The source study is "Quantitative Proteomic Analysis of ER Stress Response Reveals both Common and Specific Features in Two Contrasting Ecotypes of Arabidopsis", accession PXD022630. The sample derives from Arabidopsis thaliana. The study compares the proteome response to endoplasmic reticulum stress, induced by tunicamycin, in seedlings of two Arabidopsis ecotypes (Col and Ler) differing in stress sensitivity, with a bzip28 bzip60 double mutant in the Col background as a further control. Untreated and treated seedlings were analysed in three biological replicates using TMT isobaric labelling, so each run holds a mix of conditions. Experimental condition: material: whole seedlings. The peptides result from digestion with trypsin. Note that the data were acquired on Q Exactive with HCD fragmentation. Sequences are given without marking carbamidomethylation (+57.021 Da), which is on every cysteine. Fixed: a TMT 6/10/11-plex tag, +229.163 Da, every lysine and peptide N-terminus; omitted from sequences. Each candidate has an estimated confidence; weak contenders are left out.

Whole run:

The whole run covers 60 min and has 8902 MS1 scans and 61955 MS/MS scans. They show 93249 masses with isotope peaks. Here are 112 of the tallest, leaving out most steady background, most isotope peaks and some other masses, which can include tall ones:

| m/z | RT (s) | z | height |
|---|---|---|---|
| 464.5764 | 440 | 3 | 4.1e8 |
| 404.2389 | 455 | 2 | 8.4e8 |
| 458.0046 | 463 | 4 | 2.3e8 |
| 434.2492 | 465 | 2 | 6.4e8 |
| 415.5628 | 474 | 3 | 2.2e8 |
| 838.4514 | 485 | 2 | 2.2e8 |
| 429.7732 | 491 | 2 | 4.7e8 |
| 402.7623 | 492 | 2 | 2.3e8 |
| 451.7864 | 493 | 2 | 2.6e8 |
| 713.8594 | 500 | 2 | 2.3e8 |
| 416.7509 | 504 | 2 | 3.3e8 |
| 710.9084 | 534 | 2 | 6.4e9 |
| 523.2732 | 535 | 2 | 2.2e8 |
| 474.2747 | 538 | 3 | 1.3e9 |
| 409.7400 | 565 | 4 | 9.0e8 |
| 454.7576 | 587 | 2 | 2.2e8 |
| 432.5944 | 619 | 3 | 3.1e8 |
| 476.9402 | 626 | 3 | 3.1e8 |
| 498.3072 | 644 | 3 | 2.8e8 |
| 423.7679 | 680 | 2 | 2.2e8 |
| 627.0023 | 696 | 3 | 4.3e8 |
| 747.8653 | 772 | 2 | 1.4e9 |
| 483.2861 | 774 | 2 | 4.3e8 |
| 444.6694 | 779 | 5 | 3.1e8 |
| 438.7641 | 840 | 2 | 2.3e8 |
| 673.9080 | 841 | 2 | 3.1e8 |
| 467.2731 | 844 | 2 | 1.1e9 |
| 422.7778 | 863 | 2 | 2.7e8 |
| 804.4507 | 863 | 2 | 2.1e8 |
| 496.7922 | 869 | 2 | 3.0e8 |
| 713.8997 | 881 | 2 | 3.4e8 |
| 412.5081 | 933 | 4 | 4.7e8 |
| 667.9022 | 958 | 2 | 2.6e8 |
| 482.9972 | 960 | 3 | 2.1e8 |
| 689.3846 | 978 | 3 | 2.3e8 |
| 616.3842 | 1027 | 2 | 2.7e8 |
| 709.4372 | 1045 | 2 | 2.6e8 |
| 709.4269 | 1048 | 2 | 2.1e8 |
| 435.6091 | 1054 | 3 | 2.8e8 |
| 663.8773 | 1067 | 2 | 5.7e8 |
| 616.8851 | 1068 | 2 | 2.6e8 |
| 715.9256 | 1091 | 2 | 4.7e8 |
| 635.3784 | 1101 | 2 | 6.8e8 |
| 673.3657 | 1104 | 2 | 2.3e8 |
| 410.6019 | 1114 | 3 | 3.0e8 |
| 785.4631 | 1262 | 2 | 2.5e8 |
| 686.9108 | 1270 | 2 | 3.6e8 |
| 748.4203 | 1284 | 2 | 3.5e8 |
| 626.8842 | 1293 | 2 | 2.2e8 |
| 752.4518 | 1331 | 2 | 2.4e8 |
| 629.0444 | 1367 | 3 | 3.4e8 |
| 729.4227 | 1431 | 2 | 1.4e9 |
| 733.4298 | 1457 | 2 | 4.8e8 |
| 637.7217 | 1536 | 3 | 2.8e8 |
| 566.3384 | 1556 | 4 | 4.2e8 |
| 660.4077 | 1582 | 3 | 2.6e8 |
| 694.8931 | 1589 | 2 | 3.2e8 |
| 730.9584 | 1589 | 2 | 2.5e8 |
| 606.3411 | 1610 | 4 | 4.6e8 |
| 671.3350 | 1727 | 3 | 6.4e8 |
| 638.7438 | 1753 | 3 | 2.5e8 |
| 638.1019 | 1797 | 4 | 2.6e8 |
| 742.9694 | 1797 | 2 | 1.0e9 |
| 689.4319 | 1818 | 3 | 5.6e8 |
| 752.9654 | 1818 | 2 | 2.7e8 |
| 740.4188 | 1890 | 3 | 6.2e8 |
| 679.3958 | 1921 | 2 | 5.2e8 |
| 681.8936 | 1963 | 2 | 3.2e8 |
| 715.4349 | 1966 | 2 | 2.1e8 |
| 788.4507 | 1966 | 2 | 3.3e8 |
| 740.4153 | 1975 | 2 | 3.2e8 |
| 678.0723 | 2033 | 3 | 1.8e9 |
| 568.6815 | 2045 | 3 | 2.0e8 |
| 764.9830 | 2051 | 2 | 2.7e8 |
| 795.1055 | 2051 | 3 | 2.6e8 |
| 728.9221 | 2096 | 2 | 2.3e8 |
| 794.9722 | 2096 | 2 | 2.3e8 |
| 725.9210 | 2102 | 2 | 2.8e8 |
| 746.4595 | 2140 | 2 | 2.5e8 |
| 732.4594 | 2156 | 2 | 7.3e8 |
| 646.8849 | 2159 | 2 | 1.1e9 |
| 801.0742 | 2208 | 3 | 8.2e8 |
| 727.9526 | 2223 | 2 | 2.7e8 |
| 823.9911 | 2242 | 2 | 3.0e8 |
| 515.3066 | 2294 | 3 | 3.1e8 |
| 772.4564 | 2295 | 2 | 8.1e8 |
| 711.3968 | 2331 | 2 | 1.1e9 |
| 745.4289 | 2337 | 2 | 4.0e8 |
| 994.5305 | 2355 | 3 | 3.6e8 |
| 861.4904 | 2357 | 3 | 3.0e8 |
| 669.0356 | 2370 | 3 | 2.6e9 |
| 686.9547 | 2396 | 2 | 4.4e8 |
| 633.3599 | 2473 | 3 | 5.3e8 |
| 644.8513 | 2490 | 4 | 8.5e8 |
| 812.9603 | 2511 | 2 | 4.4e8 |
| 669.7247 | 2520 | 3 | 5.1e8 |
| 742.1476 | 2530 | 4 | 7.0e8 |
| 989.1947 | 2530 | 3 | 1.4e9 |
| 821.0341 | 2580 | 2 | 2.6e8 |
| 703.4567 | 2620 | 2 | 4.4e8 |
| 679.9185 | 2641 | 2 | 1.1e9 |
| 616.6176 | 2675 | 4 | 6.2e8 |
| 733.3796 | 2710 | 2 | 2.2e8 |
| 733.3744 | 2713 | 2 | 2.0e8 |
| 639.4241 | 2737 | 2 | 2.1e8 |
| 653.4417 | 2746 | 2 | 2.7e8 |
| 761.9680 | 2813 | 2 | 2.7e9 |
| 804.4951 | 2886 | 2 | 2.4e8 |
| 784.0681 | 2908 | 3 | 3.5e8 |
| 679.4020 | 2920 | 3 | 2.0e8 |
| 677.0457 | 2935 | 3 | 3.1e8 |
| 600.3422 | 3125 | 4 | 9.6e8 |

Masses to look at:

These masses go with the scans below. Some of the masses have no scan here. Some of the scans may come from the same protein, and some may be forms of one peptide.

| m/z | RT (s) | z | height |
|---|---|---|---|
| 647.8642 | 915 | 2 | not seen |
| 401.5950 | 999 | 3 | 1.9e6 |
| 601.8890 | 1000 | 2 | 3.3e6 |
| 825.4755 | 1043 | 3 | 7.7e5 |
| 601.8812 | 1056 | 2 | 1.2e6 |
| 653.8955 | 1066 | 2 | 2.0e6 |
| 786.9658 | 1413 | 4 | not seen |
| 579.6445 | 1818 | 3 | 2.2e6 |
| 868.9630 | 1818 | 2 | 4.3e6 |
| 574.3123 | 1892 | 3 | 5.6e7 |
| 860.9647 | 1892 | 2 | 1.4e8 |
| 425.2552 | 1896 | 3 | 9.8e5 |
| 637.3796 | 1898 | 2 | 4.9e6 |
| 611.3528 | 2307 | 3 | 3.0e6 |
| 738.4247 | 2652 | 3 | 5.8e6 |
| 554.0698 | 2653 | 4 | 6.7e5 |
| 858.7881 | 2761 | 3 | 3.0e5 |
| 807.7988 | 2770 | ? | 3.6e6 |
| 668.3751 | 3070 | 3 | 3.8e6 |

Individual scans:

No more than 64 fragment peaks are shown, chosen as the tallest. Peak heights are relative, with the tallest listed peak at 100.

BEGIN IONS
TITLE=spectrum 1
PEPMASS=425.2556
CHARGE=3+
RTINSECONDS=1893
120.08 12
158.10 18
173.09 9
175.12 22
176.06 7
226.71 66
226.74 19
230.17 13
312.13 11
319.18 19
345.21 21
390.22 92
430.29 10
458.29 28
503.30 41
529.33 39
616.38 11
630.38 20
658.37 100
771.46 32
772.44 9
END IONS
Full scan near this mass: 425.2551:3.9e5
Assigned peaks: 175.12 -> y_1 +R; 319.18 -> y_3 +SG; 390.22 -> y_4 +A; 503.30 -> y_5 +I; 616.38 -> y_6 +L; 345.21 -> b_1 +D; 458.29 -> b_2 +I; 529.33 -> b_3 +A; 658.37 -> b_4 +E; 771.46 -> b_5 +L; 158.10 -> y_1-NH3; 430.29 -> a_2; 630.38 -> a_4; 230.17 -> cleaved tag
Plausible peptides:
#1 DIAELIASGR (99%)
From: Large ribosomal subunit protein P2w (RPP2D, Q9LXM8)

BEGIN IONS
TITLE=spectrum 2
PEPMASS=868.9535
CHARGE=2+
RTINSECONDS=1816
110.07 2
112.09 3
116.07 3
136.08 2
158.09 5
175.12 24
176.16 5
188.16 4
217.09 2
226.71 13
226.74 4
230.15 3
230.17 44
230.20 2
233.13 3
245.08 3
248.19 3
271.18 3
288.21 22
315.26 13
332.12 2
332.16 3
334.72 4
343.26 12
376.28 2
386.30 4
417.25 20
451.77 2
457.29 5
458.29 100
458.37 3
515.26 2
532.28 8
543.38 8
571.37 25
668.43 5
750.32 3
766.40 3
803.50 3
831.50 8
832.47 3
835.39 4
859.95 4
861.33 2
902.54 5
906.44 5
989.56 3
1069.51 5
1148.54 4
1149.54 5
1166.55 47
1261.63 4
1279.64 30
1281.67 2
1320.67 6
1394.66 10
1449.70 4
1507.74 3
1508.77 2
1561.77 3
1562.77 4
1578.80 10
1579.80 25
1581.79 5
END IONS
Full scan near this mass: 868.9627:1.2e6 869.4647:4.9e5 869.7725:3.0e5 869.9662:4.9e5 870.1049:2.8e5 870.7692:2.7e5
Assigned peaks: 175.12 -> y_1 +R; 288.21 -> y_2 +L; 417.25 -> y_3 +E; 532.28 -> y_4 +D; 835.39 -> y_7 +SSE; 906.44 -> y_8 +A; 1069.51 -> y_9 +Y; 1166.55 -> y_10 +P; 1279.64 -> y_11 +I; 1394.66 -> y_12 +D; 343.26 -> b_1 +I; 458.29 -> b_2 +D; 571.37 -> b_3 +I; 668.43 -> b_4 +P; 831.50 -> b_5 +Y; 902.54 -> b_6 +A; 989.56 -> b_7 +S; 1320.67 -> b_10 +SED; 1449.70 -> b_11 +E; 158.09 -> y_1-NH3; 271.18 -> y_2-NH3; 515.26 -> y_4-NH3; 1148.54 -> y_10-H2O; 1149.54 -> y_10-NH3; 1261.63 -> y_11-H2O; 315.26 -> a_1; 543.38 -> a_3; 803.50 -> a_5; 859.95 -> precursor-H2O²⁺; 217.09 -> SE internal; 245.08 -> ED internal; 332.12 -> SED internal; 332.16 -> PYA internal; 112.09 -> imm. R-NH3; 136.08 -> imm. Y; 230.17 -> cleaved tag
Plausible peptides:
#1 IDIPYASSEDELR (99%)
From: a variant or close relative of Small COPII coat GTPase SAR1A (SAR1A, O04834)

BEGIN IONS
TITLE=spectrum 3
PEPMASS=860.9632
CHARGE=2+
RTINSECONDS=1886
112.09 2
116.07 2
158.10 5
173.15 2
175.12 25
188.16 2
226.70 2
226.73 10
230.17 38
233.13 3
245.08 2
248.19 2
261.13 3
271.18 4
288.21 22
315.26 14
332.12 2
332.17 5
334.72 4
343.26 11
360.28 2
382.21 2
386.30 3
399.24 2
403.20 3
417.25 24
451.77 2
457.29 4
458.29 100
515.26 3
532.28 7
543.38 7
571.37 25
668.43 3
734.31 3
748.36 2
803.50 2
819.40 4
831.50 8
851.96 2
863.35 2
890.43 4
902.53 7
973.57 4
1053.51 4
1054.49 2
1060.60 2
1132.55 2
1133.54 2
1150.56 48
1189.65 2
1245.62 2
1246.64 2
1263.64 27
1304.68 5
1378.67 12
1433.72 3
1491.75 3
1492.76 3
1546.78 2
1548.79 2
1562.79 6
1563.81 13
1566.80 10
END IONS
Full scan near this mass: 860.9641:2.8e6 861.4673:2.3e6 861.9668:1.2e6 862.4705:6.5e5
Assigned peaks: 175.12 -> y_1 +R; 288.21 -> y_2 +L; 417.25 -> y_3 +E; 532.28 -> y_4 +D; 748.36 -> y_6 +SE; 819.40 -> y_7 +A; 890.43 -> y_8 +A; 1053.51 -> y_9 +Y; 1150.56 -> y_10 +P; 1263.64 -> y_11 +I; 1378.67 -> y_12 +D; 343.26 -> b_1 +I; 458.29 -> b_2 +D; 571.37 -> b_3 +I; 668.43 -> b_4 +P; 831.50 -> b_5 +Y; 902.53 -> b_6 +A; 973.57 -> b_7 +A; 1060.60 -> b_8 +S; 1189.65 -> b_9 +E; 1304.68 -> b_10 +D; 1433.72 -> b_11 +E; 158.10 -> y_1-NH3; 271.18 -> y_2-NH3; 399.24 -> y_3-H2O; 515.26 -> y_4-NH3; 1132.55 -> y_10-H2O; 1245.62 -> y_11-H2O; 315.26 -> a_1; 543.38 -> a_3; 803.50 -> a_5; 851.96 -> precursor-H2O²⁺; 233.13 -> PY-CO internal; 245.08 -> ED internal; 261.13 -> PY internal; 332.12 -> SED internal; 332.17 -> PYA internal; 403.20 -> PYAA internal; 112.09 -> imm. R-NH3; 230.17 -> cleaved tag; 1054.49 -> y_9+i; 1133.54 -> y_10-H2O+i; 1246.64 -> y_11-H2O+i
Plausible peptides:
#1 IDIPYAASEDELR (99%)
From: Small COPII coat GTPase SAR1A (SAR1A, O04834) (or a close relative)

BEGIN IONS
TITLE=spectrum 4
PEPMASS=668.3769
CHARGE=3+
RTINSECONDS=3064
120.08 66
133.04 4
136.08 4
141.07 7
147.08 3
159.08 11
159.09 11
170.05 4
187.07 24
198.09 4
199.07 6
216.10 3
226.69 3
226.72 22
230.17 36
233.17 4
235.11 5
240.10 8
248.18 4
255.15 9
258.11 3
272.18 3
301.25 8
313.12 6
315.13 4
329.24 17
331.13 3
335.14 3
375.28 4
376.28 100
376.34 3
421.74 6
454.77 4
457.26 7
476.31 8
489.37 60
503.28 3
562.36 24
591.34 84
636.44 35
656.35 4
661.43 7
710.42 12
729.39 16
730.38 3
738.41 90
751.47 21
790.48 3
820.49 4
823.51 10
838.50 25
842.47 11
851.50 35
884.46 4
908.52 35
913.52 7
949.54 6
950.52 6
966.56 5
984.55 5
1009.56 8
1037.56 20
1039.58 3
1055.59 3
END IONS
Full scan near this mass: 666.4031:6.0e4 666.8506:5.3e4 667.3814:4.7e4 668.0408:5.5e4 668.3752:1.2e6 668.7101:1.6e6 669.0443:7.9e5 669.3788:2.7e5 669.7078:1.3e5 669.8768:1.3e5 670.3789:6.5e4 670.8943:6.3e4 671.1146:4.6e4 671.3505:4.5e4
Assigned peaks: 376.28 -> y_1 +K; 489.37 -> y_2 +L; 636.44 -> y_3 +F; 751.47 -> y_4 +D; 838.50 -> y_5 +S; 966.56 -> y_6 +Q; 329.24 -> b_1 +V; 476.31 -> b_2 +F; 591.34 -> b_3 +D; 738.41 -> b_4 +F; 851.50 -> b_5 +L; 908.52 -> b_6 +G; 1037.56 -> b_7 +E; 820.49 -> y_5-H2O; 949.54 -> y_6-NH3; 301.25 -> a_1; 710.42 -> a_4; 823.51 -> a_5; 1009.56 -> a_7; 159.08 -> GE-CO internal; 187.07 -> GE internal; 198.09 -> QS-H2O internal; 216.10 -> QS internal; 240.10 -> EQ-H2O internal; 258.11 -> EQ internal; 313.12 -> QSD-H2O internal; 315.13 -> GEQ internal; 331.13 -> QSD internal; 120.08 -> imm. F; 230.17 -> cleaved tag; 950.52 -> y_6-NH3+i
Plausible peptides:
#1 VFDFLGEQSDFLK (99%)
From: hypothetical protein (AXX17_At5g52350, A0A178UNA0)
Probable second peptide in the scan: WSPELAAACEVWK (3+), giving 503.28 -> b_2; 562.36 -> y_2; 661.43 -> y_3; 729.39 -> b_4; 790.48 -> y_4; 842.47 -> b_5; 913.52 -> b_6; 984.55 -> b_7; 1055.59 -> b_8

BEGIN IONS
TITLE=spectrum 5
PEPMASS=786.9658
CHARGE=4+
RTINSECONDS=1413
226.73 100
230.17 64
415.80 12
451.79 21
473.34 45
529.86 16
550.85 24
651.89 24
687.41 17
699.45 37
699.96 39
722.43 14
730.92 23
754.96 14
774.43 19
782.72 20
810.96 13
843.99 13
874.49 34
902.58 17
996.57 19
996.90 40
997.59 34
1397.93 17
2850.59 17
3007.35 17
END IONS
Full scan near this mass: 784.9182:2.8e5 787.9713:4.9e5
Assigned peaks: 473.34 -> y_2 +PK; 415.80 -> y_3²⁺ +K; 529.86 -> y_5²⁺ +VE; 699.45 -> y_8²⁺ +PIE; 902.58 -> b_4; 451.79 -> b_4²⁺; 550.85 -> b_6²⁺ +PT; 651.89 -> b_8²⁺ +MA; 687.41 -> b_9²⁺ +A; 730.92 -> b_10²⁺ +S; 774.43 -> b_11²⁺ +S; 874.49 -> b_13²⁺ +AE; 754.96 -> y_9-H2O²⁺; 782.72 -> precursor-NH3⁴⁺; 230.17 -> cleaved tag; 699.96 -> y_8²⁺+i
Plausible peptides:
#1 ESVKPTMAASSAEPIEVEKPK (99%)
From: hypothetical protein (AXX17_At5g52350, A0A178UNA0)

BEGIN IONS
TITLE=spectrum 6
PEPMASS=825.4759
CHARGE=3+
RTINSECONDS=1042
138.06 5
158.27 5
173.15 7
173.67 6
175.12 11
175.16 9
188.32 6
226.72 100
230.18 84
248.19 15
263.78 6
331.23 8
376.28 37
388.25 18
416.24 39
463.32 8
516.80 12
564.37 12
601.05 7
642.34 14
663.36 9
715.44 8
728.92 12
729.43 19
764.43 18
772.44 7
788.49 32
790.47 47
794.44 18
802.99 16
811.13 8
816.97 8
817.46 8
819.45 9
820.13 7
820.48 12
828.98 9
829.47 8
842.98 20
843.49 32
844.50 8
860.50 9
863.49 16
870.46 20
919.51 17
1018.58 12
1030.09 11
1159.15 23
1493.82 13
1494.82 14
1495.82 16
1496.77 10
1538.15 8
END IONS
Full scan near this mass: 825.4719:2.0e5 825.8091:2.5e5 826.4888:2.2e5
Assigned peaks: 376.28 -> y_1 +K; 463.32 -> y_2 +S; 564.37 -> y_3 +T; 790.47 -> y_5 +PE; 919.51 -> y_6 +E; 1018.58 -> y_7 +V; 802.99 -> y_10²⁺ +TQK; 860.50 -> y_11²⁺ +D; 1030.09 -> y_14²⁺ +PEI; 416.24 -> b_2 +GE; 642.34 -> b_4 +PE; 870.46 -> b_6 +ID; 728.92 -> b_9²⁺ +TQK; 842.98 -> b_11²⁺ +VE; 388.25 -> a_2; 230.18 -> cleaved tag; 729.43 -> b_9²⁺+i; 843.49 -> b_11²⁺+i
Plausible peptides:
#1 GEPEIDTQKVEPETSK (99%)
From: hypothetical protein (AXX17_At5g52350, A0A178UNA0) (or a close relative)

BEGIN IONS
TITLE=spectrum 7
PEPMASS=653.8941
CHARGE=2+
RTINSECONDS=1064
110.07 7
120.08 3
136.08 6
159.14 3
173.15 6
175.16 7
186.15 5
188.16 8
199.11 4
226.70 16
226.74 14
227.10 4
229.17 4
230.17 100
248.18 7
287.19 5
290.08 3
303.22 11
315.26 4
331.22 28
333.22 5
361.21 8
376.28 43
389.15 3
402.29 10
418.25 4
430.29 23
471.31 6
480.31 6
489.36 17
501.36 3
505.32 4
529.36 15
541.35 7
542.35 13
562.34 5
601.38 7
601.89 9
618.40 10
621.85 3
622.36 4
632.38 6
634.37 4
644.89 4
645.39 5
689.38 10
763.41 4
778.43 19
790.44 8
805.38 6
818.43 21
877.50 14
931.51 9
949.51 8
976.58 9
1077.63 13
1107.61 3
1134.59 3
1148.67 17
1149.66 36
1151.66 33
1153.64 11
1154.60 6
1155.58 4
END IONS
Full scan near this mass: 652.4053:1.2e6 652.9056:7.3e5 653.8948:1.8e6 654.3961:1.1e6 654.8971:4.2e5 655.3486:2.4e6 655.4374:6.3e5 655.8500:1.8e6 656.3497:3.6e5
Assigned peaks: 376.28 -> y_1 +K; 489.36 -> y_2 +I; 618.40 -> y_3 +E; 778.43 -> y_4 +C; 877.50 -> y_5 +V; 976.58 -> y_6 +V; 331.22 -> b_1 +T; 430.29 -> b_2 +V; 529.36 -> b_3 +V; 689.38 -> b_4 +C; 818.43 -> b_5 +E; 931.51 -> b_6 +I; 601.38 -> y_3-NH3; 303.22 -> a_1; 402.29 -> a_2; 501.36 -> a_3; 790.44 -> a_5; 644.89 -> precursor-H2O²⁺; 645.39 -> precursor-NH3²⁺; 389.15 -> VCE internal; 230.17 -> cleaved tag
Plausible peptides:
#1 TVVCEIK (90%)
From: hypothetical protein (AXX17_At5g52350, A0A178UNA0)

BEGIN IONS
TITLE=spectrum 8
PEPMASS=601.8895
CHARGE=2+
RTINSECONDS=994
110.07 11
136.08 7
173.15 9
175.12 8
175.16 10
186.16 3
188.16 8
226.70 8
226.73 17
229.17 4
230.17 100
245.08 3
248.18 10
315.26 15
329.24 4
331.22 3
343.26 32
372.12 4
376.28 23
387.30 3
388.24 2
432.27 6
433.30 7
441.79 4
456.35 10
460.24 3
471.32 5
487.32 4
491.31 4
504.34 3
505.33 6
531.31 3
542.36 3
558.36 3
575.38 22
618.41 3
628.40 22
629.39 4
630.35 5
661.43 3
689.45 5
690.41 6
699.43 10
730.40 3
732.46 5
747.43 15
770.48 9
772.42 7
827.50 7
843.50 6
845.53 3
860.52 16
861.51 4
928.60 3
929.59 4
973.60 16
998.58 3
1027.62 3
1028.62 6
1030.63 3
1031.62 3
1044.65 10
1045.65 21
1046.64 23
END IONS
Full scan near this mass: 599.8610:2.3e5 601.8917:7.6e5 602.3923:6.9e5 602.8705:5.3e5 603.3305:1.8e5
Assigned peaks: 376.28 -> y_1 +K; 433.30 -> y_2 +G; 504.34 -> y_3 +A; 575.38 -> y_4 +A; 747.43 -> y_6 +DG; 860.52 -> y_7 +I; 343.26 -> b_1 +L; 456.35 -> b_2 +I; 628.40 -> b_4 +DG; 699.43 -> b_5 +A; 770.48 -> b_6 +A; 827.50 -> b_7 +G; 487.32 -> y_3-NH3; 558.36 -> y_4-NH3; 730.40 -> y_6-NH3; 843.50 -> y_7-NH3; 315.26 -> a_1; 230.17 -> cleaved tag; 629.39 -> b_4+i; 861.51 -> y_7+i
Plausible peptides:
#1 LIDGAAGK (90%)
#2 LIGDAAGK (10%)
From: Uncharacterized protein At4g26450 (At4g26450, P0CB21)

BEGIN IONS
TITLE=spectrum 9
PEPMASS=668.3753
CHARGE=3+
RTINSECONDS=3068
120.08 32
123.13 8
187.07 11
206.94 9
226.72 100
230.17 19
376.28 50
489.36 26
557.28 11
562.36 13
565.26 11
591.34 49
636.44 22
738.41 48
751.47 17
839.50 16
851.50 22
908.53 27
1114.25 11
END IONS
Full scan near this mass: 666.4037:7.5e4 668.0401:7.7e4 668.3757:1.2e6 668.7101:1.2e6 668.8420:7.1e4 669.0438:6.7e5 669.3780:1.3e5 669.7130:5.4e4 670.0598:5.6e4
Same precursor as scan 4 and at about the same time. The peaks in common include that scan's b_3, b_4, b_5, b_6, y_1, y_2, y_3 and y_4.
Assigned peaks: 376.28 -> y_1 +K; 489.36 -> y_2 +L; 636.44 -> y_3 +F; 751.47 -> y_4 +D; 591.34 -> b_3 +VFD; 738.41 -> b_4 +F; 851.50 -> b_5 +L; 908.53 -> b_6 +G; 187.07 -> GE internal; 120.08 -> imm. F; 230.17 -> cleaved tag
Plausible peptides:
#1 VFDFLGEQSDFLK (99%)
From: hypothetical protein (AXX17_At5g52350, A0A178UNA0)

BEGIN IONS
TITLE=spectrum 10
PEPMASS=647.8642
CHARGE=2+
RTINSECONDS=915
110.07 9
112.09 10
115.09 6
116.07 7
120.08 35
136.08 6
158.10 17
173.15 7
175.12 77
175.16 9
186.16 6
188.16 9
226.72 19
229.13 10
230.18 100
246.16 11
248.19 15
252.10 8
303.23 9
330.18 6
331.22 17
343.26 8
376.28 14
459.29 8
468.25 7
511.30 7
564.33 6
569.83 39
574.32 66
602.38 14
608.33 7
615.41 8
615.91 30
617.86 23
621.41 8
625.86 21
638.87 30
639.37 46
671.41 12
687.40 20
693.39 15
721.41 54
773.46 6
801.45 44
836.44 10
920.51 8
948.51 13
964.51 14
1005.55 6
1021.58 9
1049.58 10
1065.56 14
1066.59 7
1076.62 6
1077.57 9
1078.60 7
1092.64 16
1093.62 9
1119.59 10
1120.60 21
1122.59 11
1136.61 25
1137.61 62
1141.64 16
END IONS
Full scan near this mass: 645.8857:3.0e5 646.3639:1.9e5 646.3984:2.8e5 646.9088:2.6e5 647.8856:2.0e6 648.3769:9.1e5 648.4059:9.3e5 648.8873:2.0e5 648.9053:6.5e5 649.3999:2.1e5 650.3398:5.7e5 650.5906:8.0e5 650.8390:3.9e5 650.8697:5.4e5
Assigned peaks: 175.12 -> y_1 +R; 246.16 -> y_2 +A; 721.41 -> y_6; 836.44 -> y_7 +D; 964.51 -> y_8 +Q; 331.22 -> b_1 +T; 459.29 -> b_2 +Q; 574.32 -> b_3 +D; 687.40 -> b_4 +L; 801.45 -> b_5 +N; 948.51 -> b_6 +F; 1120.60 -> b_8 +TA; 158.10 -> y_1-NH3; 229.13 -> y_2-NH3; 330.18 -> y_3-NH3; 303.23 -> a_1; 773.46 -> a_5; 112.09 -> imm. R-NH3; 120.08 -> imm. F; 230.18 -> cleaved tag
Plausible peptides:
#1 TQDLNFTAR (90%)

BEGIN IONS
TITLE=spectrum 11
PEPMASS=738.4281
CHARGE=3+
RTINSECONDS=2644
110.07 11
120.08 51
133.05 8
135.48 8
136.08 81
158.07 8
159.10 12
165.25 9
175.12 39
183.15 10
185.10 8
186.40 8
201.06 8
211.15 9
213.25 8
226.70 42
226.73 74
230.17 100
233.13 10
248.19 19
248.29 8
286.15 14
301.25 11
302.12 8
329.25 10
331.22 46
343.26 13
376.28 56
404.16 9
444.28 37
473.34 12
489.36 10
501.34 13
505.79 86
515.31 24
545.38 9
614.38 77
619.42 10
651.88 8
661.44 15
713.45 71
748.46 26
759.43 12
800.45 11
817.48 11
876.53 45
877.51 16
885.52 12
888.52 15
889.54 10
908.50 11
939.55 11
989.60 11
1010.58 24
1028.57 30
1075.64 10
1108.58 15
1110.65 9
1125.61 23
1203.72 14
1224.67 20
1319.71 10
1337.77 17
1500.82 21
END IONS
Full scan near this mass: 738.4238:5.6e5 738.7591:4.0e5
Assigned peaks: 175.12 -> y_1 +R; 661.44 -> y_3 +KE; 331.22 -> y_3²⁺; 939.55 -> y_5 +YD; 1010.58 -> y_6 +A; 505.79 -> y_6²⁺; 1125.61 -> y_7 +D; 1224.67 -> y_8 +V; 1337.77 -> y_9 +L; 1500.82 -> y_10 +Y; 800.45 -> y_11²⁺ +V; 885.52 -> y_13²⁺ +AV; 329.25 -> b_1 +V; 444.28 -> b_2 +D; 515.31 -> b_3 +A; 614.38 -> b_4 +V; 713.45 -> b_5 +V; 876.53 -> b_6 +Y; 989.60 -> b_7 +L; 1203.72 -> b_9 +VD; 759.43 -> y_4-NH3; 1108.58 -> y_7-NH3; 1319.71 -> y_9-H2O; 301.25 -> a_1; 286.15 -> DAV internal; 136.08 -> imm. Y; 230.17 -> cleaved tag; 877.51 -> b_6+i
Plausible peptides:
#1 VDAVVYLVDAYDKER (99%)
From: Small COPII coat GTPase SAR1A (SAR1A, O04834) (or a close relative)

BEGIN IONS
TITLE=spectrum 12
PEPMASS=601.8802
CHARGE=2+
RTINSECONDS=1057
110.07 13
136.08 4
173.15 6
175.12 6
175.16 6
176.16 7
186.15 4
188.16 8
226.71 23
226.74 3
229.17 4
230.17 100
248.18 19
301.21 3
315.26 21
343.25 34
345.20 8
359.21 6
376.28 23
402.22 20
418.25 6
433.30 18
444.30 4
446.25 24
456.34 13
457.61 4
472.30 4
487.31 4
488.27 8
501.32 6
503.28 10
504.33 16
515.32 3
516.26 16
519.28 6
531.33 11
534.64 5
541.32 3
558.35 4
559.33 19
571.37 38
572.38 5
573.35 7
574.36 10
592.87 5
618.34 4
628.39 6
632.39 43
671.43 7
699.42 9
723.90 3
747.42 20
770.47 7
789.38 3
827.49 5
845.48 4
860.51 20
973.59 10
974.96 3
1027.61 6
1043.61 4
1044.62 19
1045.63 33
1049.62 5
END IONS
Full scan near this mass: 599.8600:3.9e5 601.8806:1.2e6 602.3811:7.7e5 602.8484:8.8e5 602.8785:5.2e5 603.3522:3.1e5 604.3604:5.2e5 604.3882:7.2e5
Same precursor as scan 8. Shared peaks include scan 8's b_4, b_5, b_6, y_1, y_2, y_3, y_6 and y_7.
Assigned peaks: 376.28 -> y_1 +K; 433.30 -> y_2 +G; 504.33 -> y_3 +A; 632.39 -> y_5 +GA; 747.42 -> y_6 +D; 860.51 -> y_7 +I; 343.25 -> b_1 +L; 456.34 -> b_2 +I; 571.37 -> b_3 +D; 628.39 -> b_4 +G; 699.42 -> b_5 +A; 770.47 -> b_6 +A; 487.31 -> y_3-NH3; 558.35 -> y_4-NH3; 315.26 -> a_1; 671.43 -> a_5; 592.87 -> precursor-H2O²⁺; 230.17 -> cleaved tag
Plausible peptides:
#1 LIDGAAGK (90%)
From: Uncharacterized protein At4g26450 (At4g26450, P0CB21)

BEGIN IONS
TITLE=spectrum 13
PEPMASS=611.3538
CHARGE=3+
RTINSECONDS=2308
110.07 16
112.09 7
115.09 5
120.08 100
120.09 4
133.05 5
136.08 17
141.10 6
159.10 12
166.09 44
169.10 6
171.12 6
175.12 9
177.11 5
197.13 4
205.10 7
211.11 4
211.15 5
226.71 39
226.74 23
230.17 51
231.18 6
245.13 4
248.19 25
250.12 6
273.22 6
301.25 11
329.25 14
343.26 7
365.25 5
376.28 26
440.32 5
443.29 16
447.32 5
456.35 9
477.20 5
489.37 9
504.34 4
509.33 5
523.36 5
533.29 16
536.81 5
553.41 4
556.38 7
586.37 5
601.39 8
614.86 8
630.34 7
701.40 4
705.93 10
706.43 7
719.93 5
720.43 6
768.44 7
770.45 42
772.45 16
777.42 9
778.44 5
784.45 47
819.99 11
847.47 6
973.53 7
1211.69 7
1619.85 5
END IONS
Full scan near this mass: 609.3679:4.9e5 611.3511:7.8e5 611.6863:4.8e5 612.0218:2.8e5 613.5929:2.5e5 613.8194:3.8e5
Assigned peaks: 166.09 -> y_1 +F; 329.25 -> b_1 +V; 443.29 -> b_2 +N; 556.38 -> b_3 +L; 772.45 -> b_5 +TD; 973.53 -> b_7 +SN; 614.86 -> b_9²⁺ +VR; 719.93 -> b_11²⁺ +PL; 784.45 -> b_12²⁺ +E; 1211.69 -> b_9-NH3; 301.25 -> a_1; 112.09 -> imm. R-NH3; 120.08 -> imm. F; 230.17 -> cleaved tag; 231.18 -> cleaved tag+i; 720.43 -> b_11²⁺+i
Plausible peptides:
#1 VNLTDSNVRPLEVF (99%)
From: Small COPII coat GTPase SAR1A (SAR1A, O04834)

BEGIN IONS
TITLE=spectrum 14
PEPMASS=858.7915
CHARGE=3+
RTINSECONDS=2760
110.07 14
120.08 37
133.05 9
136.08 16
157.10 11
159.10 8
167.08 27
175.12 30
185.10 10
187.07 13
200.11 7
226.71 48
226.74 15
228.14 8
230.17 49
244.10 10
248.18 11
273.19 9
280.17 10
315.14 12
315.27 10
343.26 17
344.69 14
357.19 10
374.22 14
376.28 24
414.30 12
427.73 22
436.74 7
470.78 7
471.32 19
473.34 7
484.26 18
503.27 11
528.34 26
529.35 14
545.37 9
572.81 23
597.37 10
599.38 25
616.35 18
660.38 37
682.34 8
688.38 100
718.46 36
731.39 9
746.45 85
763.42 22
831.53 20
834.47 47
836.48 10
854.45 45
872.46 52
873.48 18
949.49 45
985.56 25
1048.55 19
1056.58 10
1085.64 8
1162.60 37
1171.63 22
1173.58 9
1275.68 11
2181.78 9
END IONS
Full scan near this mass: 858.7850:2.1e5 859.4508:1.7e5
Assigned peaks: 175.12 -> y_1 +R; 374.22 -> y_3 +QA; 503.27 -> y_4 +E; 616.35 -> y_5 +L; 763.42 -> y_6 +F; 834.47 -> y_7 +A; 949.49 -> y_8 +D; 1048.55 -> y_9 +V; 1162.60 -> y_10 +N; 1275.68 -> y_11 +L; 343.26 -> b_1 +L; 414.30 -> b_2 +A; 471.32 -> b_3 +G; 528.34 -> b_4 +G; 688.38 -> b_5 +C; 872.46 -> b_7 +PS; 985.56 -> b_8 +I; 1056.58 -> b_9 +A; 1171.63 -> b_10 +D; 357.19 -> y_3-NH3; 572.81 -> y_10-H2O²⁺; 854.45 -> b_7-H2O; 315.27 -> a_1; 660.38 -> a_5; 157.10 -> PS-CO internal; 167.08 -> PS-H2O internal; 185.10 -> PS internal; 187.07 -> AD internal; 200.11 -> QA internal; 228.14 -> LN internal; 244.10 -> DQ internal; 315.14 -> ADQ internal; 120.08 -> imm. F; 133.05 -> imm. C(cam); 230.17 -> cleaved tag
Plausible peptides:
#1 LAGGCPSIADQLNVDAFLEQAR (99%)
From: Plastoglobule-localized metallopeptidase 48, chloroplastic (PGM48, Q9LSC4)

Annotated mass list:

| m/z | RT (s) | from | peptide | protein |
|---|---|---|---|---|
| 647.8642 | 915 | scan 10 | TQDLNFTAR | - |
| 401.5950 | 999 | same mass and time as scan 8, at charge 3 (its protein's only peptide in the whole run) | LIDGAAGK | At4g26450 (rests on one peptide) |
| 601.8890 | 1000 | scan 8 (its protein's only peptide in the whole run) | LIDGAAGK | At4g26450 (rests on one peptide) |
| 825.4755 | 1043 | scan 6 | GEPEIDTQKVEPETSK | hypothetical protein (A0A178UNA0) (or a close relative) |
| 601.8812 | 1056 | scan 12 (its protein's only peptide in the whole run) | LIDGAAGK | At4g26450 (rests on one peptide) |
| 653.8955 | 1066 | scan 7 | TVVCEIK | hypothetical protein (A0A178UNA0) |
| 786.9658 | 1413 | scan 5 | ESVKPTMAASSAEPIEVEKPK | hypothetical protein (A0A178UNA0) |
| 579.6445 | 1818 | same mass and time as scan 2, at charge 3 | IDIPYASSEDELR | a variant or close relative of SAR1A |
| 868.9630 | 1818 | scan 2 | IDIPYASSEDELR | a variant or close relative of SAR1A |
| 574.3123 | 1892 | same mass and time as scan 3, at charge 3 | IDIPYAASEDELR | SAR1A (or a close relative) |
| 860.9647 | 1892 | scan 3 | IDIPYAASEDELR | SAR1A (or a close relative) |
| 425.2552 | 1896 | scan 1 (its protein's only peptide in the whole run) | DIAELIASGR | RPP2D (rests on one peptide) |
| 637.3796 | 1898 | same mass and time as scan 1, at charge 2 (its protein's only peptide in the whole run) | DIAELIASGR | RPP2D (rests on one peptide) |
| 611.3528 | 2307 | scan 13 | VNLTDSNVRPLEVF | SAR1A |
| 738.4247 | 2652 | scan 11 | VDAVVYLVDAYDKER | SAR1A (or a close relative) |
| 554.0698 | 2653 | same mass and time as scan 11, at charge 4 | VDAVVYLVDAYDKER | SAR1A (or a close relative) |
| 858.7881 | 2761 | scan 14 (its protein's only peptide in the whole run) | LAGGCPSIADQLNVDAFLEQAR | PGM48 (rests on one peptide) |
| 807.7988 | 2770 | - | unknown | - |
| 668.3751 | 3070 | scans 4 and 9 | VFDFLGEQSDFLK | hypothetical protein (A0A178UNA0) |

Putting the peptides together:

- Scans 2, 3, 11 and 13: 4 peptides of Small COPII coat GTPase SAR1A (SAR1A, O04834) or of its close relatives.
- Scans 4, 5, 6, 7 and 9: 4 peptides of hypothetical protein (AXX17_At5g52350, A0A178UNA0). These scans cover residues 37-49, 103-123, 170-176 and 233-248 of its 304 residues. 1 of the peptides could also come from a close relative.